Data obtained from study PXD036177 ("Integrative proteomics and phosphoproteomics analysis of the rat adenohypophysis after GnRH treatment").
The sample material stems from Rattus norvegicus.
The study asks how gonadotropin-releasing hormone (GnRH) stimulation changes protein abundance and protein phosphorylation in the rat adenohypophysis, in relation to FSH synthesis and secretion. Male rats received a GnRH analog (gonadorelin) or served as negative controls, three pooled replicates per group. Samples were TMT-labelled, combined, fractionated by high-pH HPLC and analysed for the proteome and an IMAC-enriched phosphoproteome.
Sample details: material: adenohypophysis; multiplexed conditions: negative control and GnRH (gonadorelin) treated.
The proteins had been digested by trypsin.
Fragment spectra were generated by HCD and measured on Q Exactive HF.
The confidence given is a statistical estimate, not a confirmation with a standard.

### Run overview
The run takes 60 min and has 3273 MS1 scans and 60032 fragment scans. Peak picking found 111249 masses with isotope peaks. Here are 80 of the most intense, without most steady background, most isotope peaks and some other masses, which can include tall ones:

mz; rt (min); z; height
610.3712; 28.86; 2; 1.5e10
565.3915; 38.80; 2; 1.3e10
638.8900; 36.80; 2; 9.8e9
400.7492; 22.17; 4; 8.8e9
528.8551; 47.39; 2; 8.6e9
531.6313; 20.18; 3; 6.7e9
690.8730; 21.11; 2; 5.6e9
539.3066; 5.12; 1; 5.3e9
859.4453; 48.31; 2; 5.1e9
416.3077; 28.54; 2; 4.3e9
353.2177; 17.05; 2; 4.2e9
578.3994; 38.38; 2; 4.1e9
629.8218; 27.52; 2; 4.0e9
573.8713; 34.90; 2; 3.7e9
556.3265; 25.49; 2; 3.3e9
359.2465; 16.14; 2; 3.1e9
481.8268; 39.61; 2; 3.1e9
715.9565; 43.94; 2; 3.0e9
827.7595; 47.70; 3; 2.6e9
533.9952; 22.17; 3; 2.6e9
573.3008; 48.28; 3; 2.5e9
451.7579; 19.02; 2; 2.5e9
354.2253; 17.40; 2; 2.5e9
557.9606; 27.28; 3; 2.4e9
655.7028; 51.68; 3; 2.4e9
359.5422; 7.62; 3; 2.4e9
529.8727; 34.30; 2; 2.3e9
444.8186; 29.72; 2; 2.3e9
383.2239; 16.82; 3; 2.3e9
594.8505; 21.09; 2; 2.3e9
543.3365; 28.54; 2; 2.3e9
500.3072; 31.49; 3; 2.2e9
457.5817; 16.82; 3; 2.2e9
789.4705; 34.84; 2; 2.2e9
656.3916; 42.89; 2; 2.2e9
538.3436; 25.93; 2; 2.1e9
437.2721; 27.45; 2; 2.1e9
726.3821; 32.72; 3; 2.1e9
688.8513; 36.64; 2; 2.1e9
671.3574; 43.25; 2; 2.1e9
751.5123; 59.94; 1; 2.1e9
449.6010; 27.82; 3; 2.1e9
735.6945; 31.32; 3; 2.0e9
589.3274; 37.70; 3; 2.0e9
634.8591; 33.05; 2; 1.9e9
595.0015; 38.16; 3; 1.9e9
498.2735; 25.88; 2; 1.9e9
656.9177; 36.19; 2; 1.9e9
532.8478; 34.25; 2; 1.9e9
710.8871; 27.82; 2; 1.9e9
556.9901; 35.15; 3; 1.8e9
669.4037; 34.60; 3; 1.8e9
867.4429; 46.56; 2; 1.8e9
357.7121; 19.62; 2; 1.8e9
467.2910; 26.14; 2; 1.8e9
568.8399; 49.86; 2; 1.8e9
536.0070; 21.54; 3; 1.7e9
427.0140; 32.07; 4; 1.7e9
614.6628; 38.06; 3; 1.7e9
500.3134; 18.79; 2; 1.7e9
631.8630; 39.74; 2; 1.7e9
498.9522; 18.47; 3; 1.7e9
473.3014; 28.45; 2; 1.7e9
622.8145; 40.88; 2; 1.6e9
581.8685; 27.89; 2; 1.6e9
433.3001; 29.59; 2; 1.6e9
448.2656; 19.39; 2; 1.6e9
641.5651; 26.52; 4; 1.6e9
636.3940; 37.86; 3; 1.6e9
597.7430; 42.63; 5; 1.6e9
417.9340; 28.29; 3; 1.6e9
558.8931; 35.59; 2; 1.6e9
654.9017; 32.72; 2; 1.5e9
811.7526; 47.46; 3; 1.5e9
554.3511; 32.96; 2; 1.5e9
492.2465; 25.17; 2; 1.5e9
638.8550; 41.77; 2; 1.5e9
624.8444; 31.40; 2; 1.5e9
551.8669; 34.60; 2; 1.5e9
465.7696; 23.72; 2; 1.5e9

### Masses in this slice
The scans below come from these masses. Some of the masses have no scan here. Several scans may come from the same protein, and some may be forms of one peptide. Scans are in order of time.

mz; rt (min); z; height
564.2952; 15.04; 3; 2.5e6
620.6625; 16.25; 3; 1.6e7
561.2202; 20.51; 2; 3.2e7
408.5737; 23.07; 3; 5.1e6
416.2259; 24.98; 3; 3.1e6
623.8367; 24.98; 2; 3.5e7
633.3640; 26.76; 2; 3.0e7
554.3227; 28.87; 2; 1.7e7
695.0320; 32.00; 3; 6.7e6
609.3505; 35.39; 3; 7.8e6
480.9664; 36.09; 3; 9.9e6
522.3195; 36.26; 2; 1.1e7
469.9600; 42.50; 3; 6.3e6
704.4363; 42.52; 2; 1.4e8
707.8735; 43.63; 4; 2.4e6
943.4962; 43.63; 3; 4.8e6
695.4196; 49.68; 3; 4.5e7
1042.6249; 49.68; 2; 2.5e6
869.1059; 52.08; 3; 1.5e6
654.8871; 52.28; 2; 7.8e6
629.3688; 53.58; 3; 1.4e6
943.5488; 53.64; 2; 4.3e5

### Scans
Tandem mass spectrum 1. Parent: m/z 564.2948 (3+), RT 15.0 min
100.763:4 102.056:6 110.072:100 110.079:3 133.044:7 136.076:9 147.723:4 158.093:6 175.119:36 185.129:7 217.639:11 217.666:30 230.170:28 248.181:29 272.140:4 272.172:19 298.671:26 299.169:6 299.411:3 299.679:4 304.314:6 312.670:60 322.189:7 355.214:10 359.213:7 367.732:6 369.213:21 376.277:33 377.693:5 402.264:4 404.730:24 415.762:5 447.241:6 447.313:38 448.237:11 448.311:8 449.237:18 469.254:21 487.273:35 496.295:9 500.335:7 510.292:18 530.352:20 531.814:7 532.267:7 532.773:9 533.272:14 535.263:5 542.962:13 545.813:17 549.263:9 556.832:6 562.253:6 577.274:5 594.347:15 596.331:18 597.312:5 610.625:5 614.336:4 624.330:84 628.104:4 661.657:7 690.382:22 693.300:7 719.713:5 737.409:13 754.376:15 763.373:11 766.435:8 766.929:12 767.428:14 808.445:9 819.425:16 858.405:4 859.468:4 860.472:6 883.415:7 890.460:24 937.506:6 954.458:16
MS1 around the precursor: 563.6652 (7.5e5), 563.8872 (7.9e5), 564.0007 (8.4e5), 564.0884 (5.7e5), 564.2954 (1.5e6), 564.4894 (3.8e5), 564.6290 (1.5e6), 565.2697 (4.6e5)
ID: [TMT6plex]-EQHIAEC[Carbamidomethyl]M[Oxidation]AK[TMT6plex]
Assignment confidence: firm
Peak assignments:
376.277,y1 +K[TMT6plex]
447.313,y2 +A
594.347,y3 +M[Oxidation]
754.376,y4 +C[Carbamidomethyl]
377.693,y4^2+
883.415,y5 +E
954.458,y6 +A
359.213,b1 +[TMT6plex]-E
487.273,b2 +Q
624.330,b3 +H
312.670,b3^2+
737.409,b4 +I
369.213,b4^2+
808.445,b5 +A
404.730,b5^2+
937.506,b6 +E
469.254,b6^2+
549.263,b7^2+ +C[Carbamidomethyl]
530.352,y3-CH4SO
690.382,y4-CH4SO
819.425,y5-CH4SO
890.460,y6-CH4SO
596.331,a3
542.962,parent-CH4SO^3+
185.129,int. IA
322.189,int. HIA
102.056,immonium E
110.072,immonium H
133.044,immonium C(cam)
230.170,cleaved tag

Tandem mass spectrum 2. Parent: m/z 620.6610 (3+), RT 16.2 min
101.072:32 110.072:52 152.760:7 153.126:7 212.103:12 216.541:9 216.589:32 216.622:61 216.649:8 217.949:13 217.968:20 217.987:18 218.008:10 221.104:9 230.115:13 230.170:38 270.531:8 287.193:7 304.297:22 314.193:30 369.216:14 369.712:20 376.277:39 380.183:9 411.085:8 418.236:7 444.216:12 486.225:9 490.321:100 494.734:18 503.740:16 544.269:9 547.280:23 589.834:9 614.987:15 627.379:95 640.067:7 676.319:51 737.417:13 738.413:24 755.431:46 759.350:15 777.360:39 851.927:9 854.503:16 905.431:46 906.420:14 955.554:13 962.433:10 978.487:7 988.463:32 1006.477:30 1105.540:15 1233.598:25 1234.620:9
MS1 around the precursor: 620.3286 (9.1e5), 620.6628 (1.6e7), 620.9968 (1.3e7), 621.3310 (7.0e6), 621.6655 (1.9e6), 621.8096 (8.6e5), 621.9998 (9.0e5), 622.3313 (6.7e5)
ID: [TMT6plex]-GMEETQTVQHNK[TMT6plex]
Assignment confidence: firm
Peak assignments:
376.277,y1 +K[TMT6plex]
490.321,y2 +N
627.379,y3 +H
314.193,y3^2+
755.431,y4 +Q
854.503,y5 +V
955.554,y6 +T
287.193,b1 +[TMT6plex]-G
418.236,b2 +M
547.280,b3 +E
676.319,b4 +E
777.360,b5 +T
905.431,b6 +Q
1006.477,b7 +T
1105.540,b8 +V
1233.598,b9 +Q
738.413,y4-NH3
369.712,y4-NH3^2+
759.350,b5-H2O
988.463,b7-H2O
614.987,parent-NH3^3+
212.103,int. TQ-H2O
230.115,int. TQ
101.072,immonium Q
110.072,immonium H
230.170,cleaved tag

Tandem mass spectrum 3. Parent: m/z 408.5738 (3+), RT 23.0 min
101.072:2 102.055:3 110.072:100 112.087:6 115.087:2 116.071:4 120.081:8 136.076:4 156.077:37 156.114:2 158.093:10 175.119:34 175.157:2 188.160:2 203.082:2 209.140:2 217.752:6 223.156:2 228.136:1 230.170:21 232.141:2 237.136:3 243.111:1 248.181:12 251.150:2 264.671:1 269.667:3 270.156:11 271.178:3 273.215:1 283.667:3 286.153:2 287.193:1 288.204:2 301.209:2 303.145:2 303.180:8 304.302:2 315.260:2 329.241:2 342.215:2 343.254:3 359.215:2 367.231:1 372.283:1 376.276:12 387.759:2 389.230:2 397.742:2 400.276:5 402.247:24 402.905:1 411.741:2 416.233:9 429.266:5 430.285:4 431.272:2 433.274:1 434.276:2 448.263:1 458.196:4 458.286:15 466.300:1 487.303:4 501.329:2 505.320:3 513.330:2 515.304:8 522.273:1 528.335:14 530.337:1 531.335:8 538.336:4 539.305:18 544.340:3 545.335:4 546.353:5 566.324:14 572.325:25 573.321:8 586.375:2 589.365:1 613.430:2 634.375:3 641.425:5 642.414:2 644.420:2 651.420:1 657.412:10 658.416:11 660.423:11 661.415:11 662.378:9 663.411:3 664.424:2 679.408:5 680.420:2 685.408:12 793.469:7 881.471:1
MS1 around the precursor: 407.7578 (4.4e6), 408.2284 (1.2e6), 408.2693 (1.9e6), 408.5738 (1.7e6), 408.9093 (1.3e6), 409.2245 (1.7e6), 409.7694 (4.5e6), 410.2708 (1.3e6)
ID: [TMT6plex]-LN[Deamidated]NLHVQR
Assignment confidence: good
Other contenders: [TMT6plex]-LNN[Deamidated]LHVQR, speculative
Positional isomers that this scan does not fully resolve.
Peak assignments, assuming the first:
175.119,y1 +R
303.180,y2 +Q
402.247,y3 +V
539.305,y4 +H
270.156,y4^2+
881.471,y7 +N[Deamidated]NL
343.254,b1 +[TMT6plex]-L
458.286,b2 +N[Deamidated]
572.325,b3 +N
685.408,b4 +L
411.741,b5^2+ +H
158.093,y1-NH3
286.153,y2-NH3
522.273,y4-NH3
315.260,a1
430.285,a2
544.340,a3
657.412,a4
402.905,parent-NH3^3+
209.140,int. HV-CO
223.156,int. LH-CO
228.136,int. NL
237.136,int. HV
251.150,int. LH
101.072,immonium Q
110.072,immonium H
112.087,immonium R-NH3
230.170,cleaved tag

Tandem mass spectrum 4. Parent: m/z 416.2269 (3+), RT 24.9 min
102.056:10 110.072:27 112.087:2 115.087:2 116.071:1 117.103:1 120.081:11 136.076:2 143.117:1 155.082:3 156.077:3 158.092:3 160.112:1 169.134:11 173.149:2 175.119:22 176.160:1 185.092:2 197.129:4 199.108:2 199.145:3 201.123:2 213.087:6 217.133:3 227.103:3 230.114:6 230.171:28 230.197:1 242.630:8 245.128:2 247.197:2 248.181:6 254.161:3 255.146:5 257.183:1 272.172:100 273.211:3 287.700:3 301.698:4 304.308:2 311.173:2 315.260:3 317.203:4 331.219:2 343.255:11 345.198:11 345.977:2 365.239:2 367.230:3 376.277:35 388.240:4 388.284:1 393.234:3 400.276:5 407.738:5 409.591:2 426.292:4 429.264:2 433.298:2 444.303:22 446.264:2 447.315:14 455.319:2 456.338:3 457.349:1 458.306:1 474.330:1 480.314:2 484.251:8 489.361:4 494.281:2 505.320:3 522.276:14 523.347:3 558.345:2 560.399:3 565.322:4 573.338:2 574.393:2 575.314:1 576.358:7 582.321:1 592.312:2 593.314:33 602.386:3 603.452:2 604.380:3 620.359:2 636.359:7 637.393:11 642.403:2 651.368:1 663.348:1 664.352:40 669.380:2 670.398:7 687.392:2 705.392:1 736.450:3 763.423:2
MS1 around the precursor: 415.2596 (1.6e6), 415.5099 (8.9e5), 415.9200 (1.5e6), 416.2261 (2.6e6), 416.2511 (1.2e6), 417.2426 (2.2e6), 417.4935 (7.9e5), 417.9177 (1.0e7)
ID: [TMT6plex]-YEAAVPDPR
Assignment confidence: firm
Peak assignments:
175.119,y1 +R
272.172,y2 +P
484.251,y4 +PD
242.630,y4^2+
393.234,b1 +[TMT6plex]-Y
522.276,b2 +E
593.314,b3 +A
664.352,b4 +A
763.423,b5 +V
158.092,y1-NH3
254.161,y2-H2O
255.146,y2-NH3
365.239,a1
494.281,a2
565.322,a3
636.359,a4
169.134,int. VP-CO
185.092,int. PD-CO
197.129,int. VP
213.087,int. PD
102.056,immonium E
112.087,immonium R-NH3
136.076,immonium Y
230.171,cleaved tag

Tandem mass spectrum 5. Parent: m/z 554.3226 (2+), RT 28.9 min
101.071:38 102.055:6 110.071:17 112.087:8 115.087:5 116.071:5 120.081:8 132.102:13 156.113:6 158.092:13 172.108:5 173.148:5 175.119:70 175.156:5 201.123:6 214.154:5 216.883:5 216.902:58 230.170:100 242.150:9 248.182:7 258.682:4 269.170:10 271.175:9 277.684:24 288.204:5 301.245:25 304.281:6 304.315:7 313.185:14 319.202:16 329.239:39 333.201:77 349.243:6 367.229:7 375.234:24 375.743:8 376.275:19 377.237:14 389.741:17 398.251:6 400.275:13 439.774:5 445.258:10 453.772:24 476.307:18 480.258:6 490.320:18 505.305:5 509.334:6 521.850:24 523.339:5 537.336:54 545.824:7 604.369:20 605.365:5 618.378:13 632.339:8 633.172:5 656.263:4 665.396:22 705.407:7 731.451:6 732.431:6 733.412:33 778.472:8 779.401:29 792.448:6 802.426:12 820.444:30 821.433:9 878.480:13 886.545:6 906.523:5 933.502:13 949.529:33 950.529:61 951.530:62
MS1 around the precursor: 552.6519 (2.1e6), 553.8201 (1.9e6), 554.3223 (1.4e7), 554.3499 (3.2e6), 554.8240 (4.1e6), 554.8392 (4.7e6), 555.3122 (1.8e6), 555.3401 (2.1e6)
ID: [TMT6plex]-VFQESLR
Assignment confidence: tentative
Other contenders: [TMT6plex]-VFQESIR, tentative
The sequence fits with Ile and with Leu.
Peak assignments, assuming the first:
175.119,y1 +R
288.204,y2 +L
375.234,y3 +S
632.339,y5 +QE
779.401,y6 +F
329.239,b1 +[TMT6plex]-V
476.307,b2 +F
604.369,b3 +Q
733.412,b4 +E
820.444,b5 +S
158.092,y1-NH3
271.175,y2-NH3
802.426,b5-H2O
301.245,a1
792.448,a5
101.071,immonium Q
102.055,immonium E
112.087,immonium R-NH3
120.081,immonium F
230.170,cleaved tag

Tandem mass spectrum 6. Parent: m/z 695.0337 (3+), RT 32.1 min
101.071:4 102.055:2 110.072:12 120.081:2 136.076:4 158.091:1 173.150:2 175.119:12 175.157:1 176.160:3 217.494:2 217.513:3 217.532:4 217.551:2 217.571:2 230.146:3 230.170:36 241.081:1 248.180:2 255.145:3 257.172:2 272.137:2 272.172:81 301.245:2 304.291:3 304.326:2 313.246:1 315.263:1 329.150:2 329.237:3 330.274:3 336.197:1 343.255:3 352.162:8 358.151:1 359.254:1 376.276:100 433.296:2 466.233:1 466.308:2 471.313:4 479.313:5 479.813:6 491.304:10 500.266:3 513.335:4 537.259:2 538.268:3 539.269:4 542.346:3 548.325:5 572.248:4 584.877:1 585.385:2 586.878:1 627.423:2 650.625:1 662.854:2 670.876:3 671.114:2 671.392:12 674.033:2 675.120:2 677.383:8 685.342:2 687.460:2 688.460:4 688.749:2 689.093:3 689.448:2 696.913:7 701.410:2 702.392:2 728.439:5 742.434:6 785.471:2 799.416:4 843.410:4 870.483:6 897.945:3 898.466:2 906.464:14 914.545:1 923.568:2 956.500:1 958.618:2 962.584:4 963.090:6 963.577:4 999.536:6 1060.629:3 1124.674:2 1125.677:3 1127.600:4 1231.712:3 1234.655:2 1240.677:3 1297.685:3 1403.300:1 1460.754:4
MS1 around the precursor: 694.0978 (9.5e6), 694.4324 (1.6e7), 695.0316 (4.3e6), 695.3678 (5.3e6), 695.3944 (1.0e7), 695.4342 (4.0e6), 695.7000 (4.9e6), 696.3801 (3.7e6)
ID: [TMT6plex]-LQAEAQEQLGYHVDPR
Assignment confidence: firm
Peak assignments:
175.119,y1 +R
272.172,y2 +P
843.410,y7
956.500,y8 +L
343.255,b1 +[TMT6plex]-L
471.313,b2 +Q
542.346,b3 +A
671.392,b4 +E
742.434,b5 +A
870.483,b6 +Q
999.536,b7 +E
1127.600,b8 +Q
1240.677,b9 +L
1297.685,b10 +G
1460.754,b11 +Y
799.416,b12^2+ +H
906.464,b14^2+ +VD
158.091,y1-NH3
255.145,y2-NH3
897.945,b14-NH3^2+
315.263,a1
352.162,int. HVD
358.151,int. GYH
101.071,immonium Q
102.055,immonium E
110.072,immonium H
136.076,immonium Y
230.170,cleaved tag

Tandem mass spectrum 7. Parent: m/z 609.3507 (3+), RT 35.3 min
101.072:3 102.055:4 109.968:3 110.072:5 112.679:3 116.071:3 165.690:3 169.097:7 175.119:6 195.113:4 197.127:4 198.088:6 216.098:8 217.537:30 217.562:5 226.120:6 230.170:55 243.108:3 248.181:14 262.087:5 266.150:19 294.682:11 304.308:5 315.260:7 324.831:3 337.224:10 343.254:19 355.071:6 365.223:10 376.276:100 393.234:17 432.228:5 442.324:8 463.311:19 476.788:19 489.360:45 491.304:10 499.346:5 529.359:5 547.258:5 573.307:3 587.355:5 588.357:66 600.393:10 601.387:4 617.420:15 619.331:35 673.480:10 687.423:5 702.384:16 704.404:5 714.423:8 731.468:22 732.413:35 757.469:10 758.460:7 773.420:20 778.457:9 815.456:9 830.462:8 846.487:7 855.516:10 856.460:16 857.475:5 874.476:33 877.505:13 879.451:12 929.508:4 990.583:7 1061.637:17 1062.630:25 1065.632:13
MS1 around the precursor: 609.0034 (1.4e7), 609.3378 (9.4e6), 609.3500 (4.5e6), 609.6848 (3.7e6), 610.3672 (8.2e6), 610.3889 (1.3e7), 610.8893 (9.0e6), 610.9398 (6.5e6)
ID: [TMT6plex]-ITEEATPPAVPDK[TMT6plex]
Assignment confidence: firm
Peak assignments:
376.276,y1 +K[TMT6plex]
491.304,y2 +D
588.357,y3 +P
294.682,y3^2+
687.423,y4 +V
758.460,y5 +A
855.516,y6 +P
476.788,y7^2+ +P
343.254,b1 +[TMT6plex]-I
702.384,b4 +TEE
773.420,b5 +A
874.476,b6 +T
856.460,b6-H2O
315.260,a1
266.150,int. PPA
102.055,immonium E
230.170,cleaved tag

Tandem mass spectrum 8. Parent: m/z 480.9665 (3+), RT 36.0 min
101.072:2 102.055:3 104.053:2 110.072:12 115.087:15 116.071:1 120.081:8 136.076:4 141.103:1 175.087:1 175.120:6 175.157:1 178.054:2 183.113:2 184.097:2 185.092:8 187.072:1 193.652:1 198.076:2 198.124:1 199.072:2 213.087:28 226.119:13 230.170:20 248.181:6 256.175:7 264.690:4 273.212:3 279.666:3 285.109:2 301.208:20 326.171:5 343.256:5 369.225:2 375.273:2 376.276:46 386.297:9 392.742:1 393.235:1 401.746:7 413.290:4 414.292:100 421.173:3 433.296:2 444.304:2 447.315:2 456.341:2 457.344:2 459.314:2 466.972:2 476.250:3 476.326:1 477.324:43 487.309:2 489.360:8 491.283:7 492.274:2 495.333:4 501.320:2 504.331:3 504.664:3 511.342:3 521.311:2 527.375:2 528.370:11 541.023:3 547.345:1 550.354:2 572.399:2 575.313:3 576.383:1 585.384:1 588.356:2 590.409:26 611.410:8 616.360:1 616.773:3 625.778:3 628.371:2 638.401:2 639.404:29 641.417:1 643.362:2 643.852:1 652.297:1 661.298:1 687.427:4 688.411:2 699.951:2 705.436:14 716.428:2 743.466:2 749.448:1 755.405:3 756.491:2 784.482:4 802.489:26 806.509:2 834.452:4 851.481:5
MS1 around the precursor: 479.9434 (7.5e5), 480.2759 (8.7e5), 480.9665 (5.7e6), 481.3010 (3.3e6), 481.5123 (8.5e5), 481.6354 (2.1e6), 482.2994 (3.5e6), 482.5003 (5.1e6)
ID: [TMT6plex]-ALQPPVTEK[TMT6plex]
Assignment confidence: good
Other contenders: [TMT6plex]-ALPQPVTEK[TMT6plex], speculative
These differ by one swap of neighbours.
Peak assignments, assuming the first:
376.276,y1 +K[TMT6plex]
705.436,y4 +VTE
802.489,y5 +P
401.746,y5^2+
301.208,b1 +[TMT6plex]-A
414.292,b2 +L
639.404,b4 +QP
487.309,y2-H2O
588.356,y3-H2O
687.427,y4-H2O
688.411,y4-NH3
784.482,y5-H2O
392.742,y5-H2O^2+
393.235,y5-NH3^2+
273.212,a1
386.297,a2
611.410,a4
198.124,int. QP-CO
226.119,int. QP
101.072,immonium Q
102.055,immonium E
230.170,cleaved tag

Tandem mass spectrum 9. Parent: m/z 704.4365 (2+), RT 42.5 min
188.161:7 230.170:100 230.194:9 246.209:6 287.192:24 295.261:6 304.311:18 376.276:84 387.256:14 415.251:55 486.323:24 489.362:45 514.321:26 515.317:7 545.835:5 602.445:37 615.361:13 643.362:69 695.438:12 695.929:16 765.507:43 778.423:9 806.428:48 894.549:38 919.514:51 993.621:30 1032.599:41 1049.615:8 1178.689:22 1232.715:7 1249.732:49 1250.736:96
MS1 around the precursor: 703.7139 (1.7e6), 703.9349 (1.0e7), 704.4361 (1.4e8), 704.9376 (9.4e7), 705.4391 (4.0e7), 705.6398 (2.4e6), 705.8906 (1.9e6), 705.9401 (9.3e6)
ID: [TMT6plex]-GQVEYLLK[TMT6plex]
Assignment confidence: firm
Peak assignments:
376.276,y1 +K[TMT6plex]
489.362,y2 +L
602.445,y3 +L
765.507,y4 +Y
894.549,y5 +E
993.621,y6 +V
287.192,b1 +[TMT6plex]-G
415.251,b2 +Q
514.321,b3 +V
643.362,b4 +E
806.428,b5 +Y
919.514,b6 +L
1032.599,b7 +L
387.256,a2
486.323,a3
695.438,parent-H2O^2+
695.929,parent-NH3^2+
230.170,cleaved tag

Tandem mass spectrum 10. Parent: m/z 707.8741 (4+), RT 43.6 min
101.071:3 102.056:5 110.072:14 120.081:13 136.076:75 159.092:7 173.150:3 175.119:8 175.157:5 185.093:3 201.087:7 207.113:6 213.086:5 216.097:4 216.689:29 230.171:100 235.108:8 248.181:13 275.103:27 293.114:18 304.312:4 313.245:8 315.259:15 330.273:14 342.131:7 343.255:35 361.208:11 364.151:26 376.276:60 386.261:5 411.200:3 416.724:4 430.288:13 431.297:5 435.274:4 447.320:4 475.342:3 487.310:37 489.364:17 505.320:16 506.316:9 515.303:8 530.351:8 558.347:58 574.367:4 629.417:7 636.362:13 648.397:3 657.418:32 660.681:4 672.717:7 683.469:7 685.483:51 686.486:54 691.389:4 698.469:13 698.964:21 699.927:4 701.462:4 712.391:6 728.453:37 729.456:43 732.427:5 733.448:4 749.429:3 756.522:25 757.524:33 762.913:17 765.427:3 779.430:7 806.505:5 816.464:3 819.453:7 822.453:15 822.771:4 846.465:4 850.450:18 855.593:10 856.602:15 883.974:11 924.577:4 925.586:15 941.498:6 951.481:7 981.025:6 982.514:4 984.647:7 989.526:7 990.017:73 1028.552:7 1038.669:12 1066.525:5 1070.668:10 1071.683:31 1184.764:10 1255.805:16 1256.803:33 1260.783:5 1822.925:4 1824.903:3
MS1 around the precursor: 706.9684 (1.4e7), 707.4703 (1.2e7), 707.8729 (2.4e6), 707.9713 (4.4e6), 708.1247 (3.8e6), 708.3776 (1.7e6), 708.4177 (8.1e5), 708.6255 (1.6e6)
ID: [Acetyl]-SYAEK[TMT6plex]PDEITK[TMT6plex]DEWMEK[TMT6plex]
Assignment confidence: firm
Peak assignments:
376.276,y1 +K[TMT6plex]
505.320,y2 +E
636.362,y3 +M
822.453,y4 +W
951.481,y5 +E
1066.525,y6 +D
712.391,y7^2+ +K[TMT6plex]
762.913,y8^2+ +T
819.453,y9^2+ +I
883.974,y10^2+ +E
941.498,y11^2+ +D
990.017,y12^2+ +P
779.430,y13^3+ +K[TMT6plex]
293.114,b2 +[Acetyl]-SY
364.151,b3 +A
850.450,b5 +EK[TMT6plex]
487.310,y2-H2O
981.025,y12-H2O^2+
275.103,b2-H2O
416.724,b5-H2O^2+
102.056,a1
342.131,int. PDE
136.076,immonium Y
159.092,immonium W
230.171,cleaved tag
Probable second peptide in the scan: [TMT6plex]-LSQVAPVLK[TMT6plex], 2+, precursor 706.97. Ions: b2 430.288, y2 489.364, b3 558.347, b4 657.418, y4 685.483, b5 728.453, y5 756.522, y6 855.593, b7 924.577

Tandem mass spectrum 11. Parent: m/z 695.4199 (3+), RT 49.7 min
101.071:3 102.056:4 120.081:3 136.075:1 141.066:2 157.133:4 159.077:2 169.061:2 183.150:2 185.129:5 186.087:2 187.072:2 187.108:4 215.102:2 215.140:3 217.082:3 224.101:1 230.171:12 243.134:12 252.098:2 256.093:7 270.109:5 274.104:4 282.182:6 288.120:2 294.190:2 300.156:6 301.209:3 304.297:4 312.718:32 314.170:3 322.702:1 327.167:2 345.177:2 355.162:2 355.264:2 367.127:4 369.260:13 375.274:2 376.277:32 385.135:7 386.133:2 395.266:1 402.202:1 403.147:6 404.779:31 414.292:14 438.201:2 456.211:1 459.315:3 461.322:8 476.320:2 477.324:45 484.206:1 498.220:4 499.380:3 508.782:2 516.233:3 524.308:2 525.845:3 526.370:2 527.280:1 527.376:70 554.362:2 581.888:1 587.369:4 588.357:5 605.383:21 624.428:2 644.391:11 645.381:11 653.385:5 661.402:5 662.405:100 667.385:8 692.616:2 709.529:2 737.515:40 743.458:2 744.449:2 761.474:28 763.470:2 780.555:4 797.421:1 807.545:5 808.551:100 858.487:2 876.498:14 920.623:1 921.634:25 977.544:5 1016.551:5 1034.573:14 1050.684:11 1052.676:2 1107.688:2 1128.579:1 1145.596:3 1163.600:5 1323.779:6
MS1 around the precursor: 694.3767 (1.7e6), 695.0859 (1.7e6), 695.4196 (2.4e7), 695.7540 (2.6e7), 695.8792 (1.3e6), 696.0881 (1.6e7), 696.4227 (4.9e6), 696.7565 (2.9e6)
ID: [TMT6plex]-ALLPLALEGTDVGQTK[TMT6plex]
Assignment confidence: firm
Peak assignments:
376.277,y1 +K[TMT6plex]
477.324,y2 +T
605.383,y3 +Q
662.405,y4 +G
761.474,y5 +V
876.498,y6 +D
977.544,y7 +T
1034.573,y8 +G
1163.600,y9 +E
301.209,b1 +[TMT6plex]-A
414.292,b2 +L
527.376,b3 +L
624.428,b4 +P
737.515,b5 +L
808.551,b6 +A
921.634,b7 +L
1050.684,b8 +E
1107.688,b9 +G
1323.779,b11 +TD
459.315,y2-H2O
587.369,y3-H2O
588.357,y3-NH3
294.190,y3-H2O^2+
644.391,y4-H2O
645.381,y4-NH3
322.702,y4-H2O^2+
743.458,y5-H2O
744.449,y5-NH3
858.487,y6-H2O
1016.551,y8-H2O
508.782,y8-H2O^2+
1145.596,y9-H2O
499.380,a3
780.555,a6
141.066,int. GT-H2O
157.133,int. LA-CO
159.077,int. GT
169.061,int. EG-H2O
185.129,int. LA
186.087,int. GQ
187.072,int. EG
187.108,int. DV-CO
215.102,int. DV
215.140,int. LE-CO
217.082,int. TD
243.134,int. LE
256.093,int. GTD-H2O
270.109,int. EGT-H2O
274.104,int. GTD
282.182,int. PLA
288.120,int. EGT
300.156,int. LEG
314.170,int. ALE
395.266,int. LPLA
403.147,int. EGTD
524.308,int. PLALE
101.071,immonium Q
102.056,immonium E
230.171,cleaved tag

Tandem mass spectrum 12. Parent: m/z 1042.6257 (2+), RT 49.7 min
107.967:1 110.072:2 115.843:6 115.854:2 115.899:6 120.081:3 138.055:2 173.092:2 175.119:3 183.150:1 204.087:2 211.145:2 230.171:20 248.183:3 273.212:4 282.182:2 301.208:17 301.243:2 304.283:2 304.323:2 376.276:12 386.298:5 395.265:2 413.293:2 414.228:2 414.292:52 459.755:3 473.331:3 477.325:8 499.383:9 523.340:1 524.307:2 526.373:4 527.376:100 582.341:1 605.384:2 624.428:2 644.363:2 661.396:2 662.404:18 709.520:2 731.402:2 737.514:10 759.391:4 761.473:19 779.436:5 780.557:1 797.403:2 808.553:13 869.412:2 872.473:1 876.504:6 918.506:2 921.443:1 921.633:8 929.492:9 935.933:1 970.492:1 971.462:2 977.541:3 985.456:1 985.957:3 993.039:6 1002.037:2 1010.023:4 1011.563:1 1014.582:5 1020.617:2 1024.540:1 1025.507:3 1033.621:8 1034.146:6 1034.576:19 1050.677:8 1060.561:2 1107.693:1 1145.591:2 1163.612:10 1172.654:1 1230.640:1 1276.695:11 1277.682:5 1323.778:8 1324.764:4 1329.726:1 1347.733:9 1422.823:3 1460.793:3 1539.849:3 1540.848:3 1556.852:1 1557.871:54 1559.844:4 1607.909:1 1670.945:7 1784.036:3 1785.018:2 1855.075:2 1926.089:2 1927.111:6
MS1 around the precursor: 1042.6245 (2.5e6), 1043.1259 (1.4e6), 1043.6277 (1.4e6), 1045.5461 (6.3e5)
The same neutral mass as scan 11, in a different charge state and at about the same time. Shared peaks include scan 11's y2, y3, y4, y5, y6, y7, y8 and y9.
ID: [TMT6plex]-ALLPLALEGTDVGQTK[TMT6plex]
Assignment confidence: firm
Peak assignments:
376.276,y1 +K[TMT6plex]
477.325,y2 +T
605.384,y3 +Q
662.404,y4 +G
761.473,y5 +V
876.504,y6 +D
977.541,y7 +T
1034.576,y8 +G
1163.612,y9 +E
1276.695,y10 +L
1347.733,y11 +A
1557.871,y13 +PL
779.436,y13^2+
1670.945,y14 +L
1784.036,y15 +L
301.208,b1 +[TMT6plex]-A
414.292,b2 +L
527.376,b3 +L
624.428,b4 +P
737.514,b5 +L
808.553,b6 +A
921.633,b7 +L
1050.677,b8 +E
1107.693,b9 +G
1323.778,b11 +TD
1607.909,b14 +VGQ
1145.591,y9-H2O
1329.726,y11-H2O
1539.849,y13-H2O
1540.848,y13-NH3
273.212,a1
386.298,a2
499.383,a3
709.520,a5
780.557,a6
1033.621,parent-H2O^2+
183.150,int. LP-CO
211.145,int. LP
282.182,int. PLA
395.265,int. LPLA
524.307,int. PLALE
230.171,cleaved tag

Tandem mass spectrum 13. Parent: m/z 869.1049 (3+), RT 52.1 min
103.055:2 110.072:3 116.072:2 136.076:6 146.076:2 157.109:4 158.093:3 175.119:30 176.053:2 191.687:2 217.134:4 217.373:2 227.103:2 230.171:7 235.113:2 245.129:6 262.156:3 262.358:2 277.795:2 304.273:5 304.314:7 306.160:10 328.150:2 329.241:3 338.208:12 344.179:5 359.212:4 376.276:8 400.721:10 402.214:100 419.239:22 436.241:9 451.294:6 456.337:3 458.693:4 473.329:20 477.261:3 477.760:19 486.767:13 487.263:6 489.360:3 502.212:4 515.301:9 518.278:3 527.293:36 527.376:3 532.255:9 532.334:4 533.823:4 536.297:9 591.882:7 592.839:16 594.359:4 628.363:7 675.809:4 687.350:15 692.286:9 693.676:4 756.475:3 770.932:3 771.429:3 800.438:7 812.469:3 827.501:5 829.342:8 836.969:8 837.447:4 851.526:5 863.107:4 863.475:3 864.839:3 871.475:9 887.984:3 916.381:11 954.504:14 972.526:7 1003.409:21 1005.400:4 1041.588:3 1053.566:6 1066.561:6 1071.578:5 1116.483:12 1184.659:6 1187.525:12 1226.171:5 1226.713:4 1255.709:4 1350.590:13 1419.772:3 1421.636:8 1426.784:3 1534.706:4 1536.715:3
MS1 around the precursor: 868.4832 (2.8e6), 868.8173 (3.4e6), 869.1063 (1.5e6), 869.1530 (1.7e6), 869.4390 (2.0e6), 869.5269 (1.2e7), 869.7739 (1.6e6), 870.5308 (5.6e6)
ID: [TMT6plex]-EEAQLATVLAYALSSHC[Carbamidomethyl]PEMR
Assignment confidence: firm
Peak assignments:
175.119,y1 +R
306.160,y2 +M
532.255,y4 +PE
692.286,y5 +C[Carbamidomethyl]
829.342,y6 +H
916.381,y7 +S
458.693,y7^2+
1003.409,y8 +S
502.212,y8^2+
1116.483,y9 +L
1187.525,y10 +A
1350.590,y11 +Y
675.809,y11^2+
1421.636,y12 +A
1534.706,y13 +L
359.212,b1 +[TMT6plex]-E
687.350,b4 +EAQ
800.438,b5 +L
871.475,b6 +A
972.526,b7 +T
1071.578,b8 +V
1184.659,b9 +L
1255.709,b10 +A
157.109,y1-H2O
158.093,y1-NH3
954.504,b7-H2O
1053.566,b8-H2O
863.107,parent-H2O^3+
110.072,immonium H
136.076,immonium Y
230.171,cleaved tag

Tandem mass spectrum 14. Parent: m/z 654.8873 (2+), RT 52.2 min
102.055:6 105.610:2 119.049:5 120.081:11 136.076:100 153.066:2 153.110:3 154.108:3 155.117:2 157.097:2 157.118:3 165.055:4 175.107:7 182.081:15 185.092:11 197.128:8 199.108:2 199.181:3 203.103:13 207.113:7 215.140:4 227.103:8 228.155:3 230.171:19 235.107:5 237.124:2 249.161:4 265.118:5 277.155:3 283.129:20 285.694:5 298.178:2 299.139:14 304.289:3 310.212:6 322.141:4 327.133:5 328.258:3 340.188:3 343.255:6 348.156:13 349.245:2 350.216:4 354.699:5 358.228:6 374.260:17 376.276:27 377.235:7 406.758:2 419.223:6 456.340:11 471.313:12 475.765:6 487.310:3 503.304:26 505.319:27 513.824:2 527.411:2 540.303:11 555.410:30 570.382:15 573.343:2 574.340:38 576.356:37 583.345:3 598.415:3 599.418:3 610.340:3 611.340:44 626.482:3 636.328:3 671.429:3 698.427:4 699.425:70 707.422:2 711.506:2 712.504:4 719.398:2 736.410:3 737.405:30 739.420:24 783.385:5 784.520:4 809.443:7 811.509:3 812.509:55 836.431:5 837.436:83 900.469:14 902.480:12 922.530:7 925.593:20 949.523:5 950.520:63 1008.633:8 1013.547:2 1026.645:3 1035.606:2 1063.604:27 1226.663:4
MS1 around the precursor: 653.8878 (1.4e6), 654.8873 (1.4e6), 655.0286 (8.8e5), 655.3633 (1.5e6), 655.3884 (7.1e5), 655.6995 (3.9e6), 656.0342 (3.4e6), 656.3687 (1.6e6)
ID: [TMT6plex]-QIVEILTTY
Assignment confidence: firm
Peak assignments:
182.081,y1 +Y
283.129,y2 +T
610.340,y5 +ILT
358.228,b1 +[TMT6plex]-Q
471.313,b2 +I
570.382,b3 +V
699.425,b4 +E
812.509,b5 +I
925.593,b6 +L
1026.645,b7 +T
265.118,y2-H2O
1008.633,b7-H2O
671.429,a4
102.055,immonium E
136.076,immonium Y
230.171,cleaved tag

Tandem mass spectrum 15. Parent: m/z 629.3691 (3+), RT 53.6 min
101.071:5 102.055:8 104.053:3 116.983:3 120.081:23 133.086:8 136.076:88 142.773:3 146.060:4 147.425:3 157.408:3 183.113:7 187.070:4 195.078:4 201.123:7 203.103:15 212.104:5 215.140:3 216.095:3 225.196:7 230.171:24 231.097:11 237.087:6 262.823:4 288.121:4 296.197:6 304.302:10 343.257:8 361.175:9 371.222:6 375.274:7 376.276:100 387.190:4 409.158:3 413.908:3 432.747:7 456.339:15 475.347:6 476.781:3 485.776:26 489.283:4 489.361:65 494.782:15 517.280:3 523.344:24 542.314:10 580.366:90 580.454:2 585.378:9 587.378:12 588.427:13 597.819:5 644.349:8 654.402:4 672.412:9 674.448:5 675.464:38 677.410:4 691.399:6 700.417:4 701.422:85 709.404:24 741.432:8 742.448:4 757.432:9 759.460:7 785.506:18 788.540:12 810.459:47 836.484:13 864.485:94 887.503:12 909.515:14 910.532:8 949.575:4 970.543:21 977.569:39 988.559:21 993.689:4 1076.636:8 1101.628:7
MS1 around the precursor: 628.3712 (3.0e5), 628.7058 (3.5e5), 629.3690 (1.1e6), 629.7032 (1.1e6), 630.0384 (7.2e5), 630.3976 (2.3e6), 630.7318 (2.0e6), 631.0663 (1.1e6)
ID: [TMT6plex]-LIMNYLVTEGFK[TMT6plex]
Assignment confidence: firm
Peak assignments:
376.276,y1 +K[TMT6plex]
523.344,y2 +F
580.366,y3 +G
709.404,y4 +E
810.459,y5 +T
343.257,b1 +[TMT6plex]-L
456.339,b2 +I
587.378,b3 +M
701.422,b4 +N
864.485,b5 +Y
977.569,b6 +L
1076.636,b7 +V
691.399,y4-H2O
949.575,a6
183.113,int. VT-H2O
187.070,int. EG
201.123,int. VT
203.103,int. TE-CO
231.097,int. TE
288.121,int. TEG
387.190,int. VTEG
102.055,immonium E
104.053,immonium M
120.081,immonium F
136.076,immonium Y
230.171,cleaved tag

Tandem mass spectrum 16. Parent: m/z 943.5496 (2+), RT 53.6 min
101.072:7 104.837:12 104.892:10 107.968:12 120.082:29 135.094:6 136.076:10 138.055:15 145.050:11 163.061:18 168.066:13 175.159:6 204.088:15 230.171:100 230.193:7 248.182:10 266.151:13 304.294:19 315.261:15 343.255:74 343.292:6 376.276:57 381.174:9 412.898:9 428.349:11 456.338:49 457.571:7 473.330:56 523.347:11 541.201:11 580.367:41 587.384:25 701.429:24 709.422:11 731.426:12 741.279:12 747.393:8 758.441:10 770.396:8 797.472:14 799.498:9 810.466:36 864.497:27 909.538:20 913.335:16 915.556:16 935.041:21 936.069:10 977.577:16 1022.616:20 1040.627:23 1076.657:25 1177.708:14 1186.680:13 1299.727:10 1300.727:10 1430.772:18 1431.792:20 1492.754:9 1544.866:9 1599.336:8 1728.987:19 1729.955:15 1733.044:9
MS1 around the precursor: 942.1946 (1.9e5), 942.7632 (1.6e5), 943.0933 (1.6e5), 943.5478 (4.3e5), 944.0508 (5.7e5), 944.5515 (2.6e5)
Same neutral mass as scan 15, at another charge and at about the same time. The peaks in common include that scan's b4, b5, b6, b7, y1, y2, y3 and y5.
ID: [TMT6plex]-LIMNYLVTEGFK[TMT6plex]
Assignment confidence: firm
Peak assignments:
376.276,y1 +K[TMT6plex]
523.347,y2 +F
580.367,y3 +G
709.422,y4 +E
810.466,y5 +T
909.538,y6 +V
1022.616,y7 +L
1299.727,y9 +NY
1430.772,y10 +M
343.255,b1 +[TMT6plex]-L
456.338,b2 +I
587.384,b3 +M
701.429,b4 +N
864.497,b5 +Y
977.577,b6 +L
1076.657,b7 +V
1177.708,b8 +T
315.261,a1
428.349,a2
935.041,parent-NH3^2+
120.082,immonium F
136.076,immonium Y
230.171,cleaved tag
1300.727,y9 isotope

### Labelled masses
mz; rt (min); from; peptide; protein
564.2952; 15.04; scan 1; [TMT6plex]-EQHIAEC[Carbamidomethyl]M[Oxidation]AK[TMT6plex]; Gadd45gip1
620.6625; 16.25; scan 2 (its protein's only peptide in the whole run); [TMT6plex]-GMEETQTVQHNK[TMT6plex]; Vps37b (rests on one peptide)
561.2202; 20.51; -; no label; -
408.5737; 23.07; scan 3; [TMT6plex]-LN[Deamidated]NLHVQR (site uncertain); Gid8
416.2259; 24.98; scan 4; [TMT6plex]-YEAAVPDPR; B4gat1
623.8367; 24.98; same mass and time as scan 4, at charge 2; [TMT6plex]-YEAAVPDPR; B4gat1
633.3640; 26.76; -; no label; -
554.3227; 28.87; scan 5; [TMT6plex]-VFQESLR (I or L uncertain); Unc45a (or a close relative)
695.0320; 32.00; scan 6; [TMT6plex]-LQAEAQEQLGYHVDPR; Gadd45gip1
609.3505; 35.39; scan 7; [TMT6plex]-ITEEATPPAVPDK[TMT6plex]; Nup214
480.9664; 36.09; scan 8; [TMT6plex]-ALQPPVTEK[TMT6plex]; Nup214
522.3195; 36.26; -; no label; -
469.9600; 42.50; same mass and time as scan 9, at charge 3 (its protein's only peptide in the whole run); [TMT6plex]-GQVEYLLK[TMT6plex]; Cbx5 (rests on one peptide)
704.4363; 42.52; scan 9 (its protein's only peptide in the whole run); [TMT6plex]-GQVEYLLK[TMT6plex]; Cbx5 (rests on one peptide)
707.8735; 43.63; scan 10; [Acetyl]-SYAEK[TMT6plex]PDEITK[TMT6plex]DEWMEK[TMT6plex]; Gid8
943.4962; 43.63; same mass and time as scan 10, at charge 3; [Acetyl]-SYAEK[TMT6plex]PDEITK[TMT6plex]DEWMEK[TMT6plex]; Gid8
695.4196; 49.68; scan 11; [TMT6plex]-ALLPLALEGTDVGQTK[TMT6plex]; Unc45a
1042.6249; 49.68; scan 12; [TMT6plex]-ALLPLALEGTDVGQTK[TMT6plex]; Unc45a
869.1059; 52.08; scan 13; [TMT6plex]-EEAQLATVLAYALSSHC[Carbamidomethyl]PEMR; B4gat1
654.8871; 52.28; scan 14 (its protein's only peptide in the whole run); [TMT6plex]-QIVEILTTY; Immt (rests on one peptide)
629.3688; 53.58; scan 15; [TMT6plex]-LIMNYLVTEGFK[TMT6plex]; Gid8
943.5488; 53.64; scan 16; [TMT6plex]-LIMNYLVTEGFK[TMT6plex]; Gid8

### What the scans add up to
- Scans 1 and 6: 2 peptides of Large ribosomal subunit protein mL64 (Gadd45gip1, Q5XJW2). These scans cover residues 118-127 and 156-171 of its 228 residues.
- Scans 3, 10, 15 and 16: 3 peptides of BWK-1 (Gid8, A0A8I6AEK9). These scans cover residues 2-26 and 32-43 of its 228 residues.
- Scans 4 and 13: 2 peptides of Beta-1,4-glucuronyltransferase 1 (B4gat1, D3ZHA1). These scans cover residues 130-150 and 163-171 of its 415 residues.
- Scans 5, 11 and 12: 2 peptides of Protein unc-45 homolog A (Unc45a, Q32PZ3). These scans cover residues 127-133 and 692-707 of its 944 residues. 1 of the peptides could also come from a close relative.
- Scans 7 and 8: 2 peptides of Nucleoporin 214 (Nup214, D4ACK1). These scans cover residues 679-687 and 1563-1575 of its 2143 residues.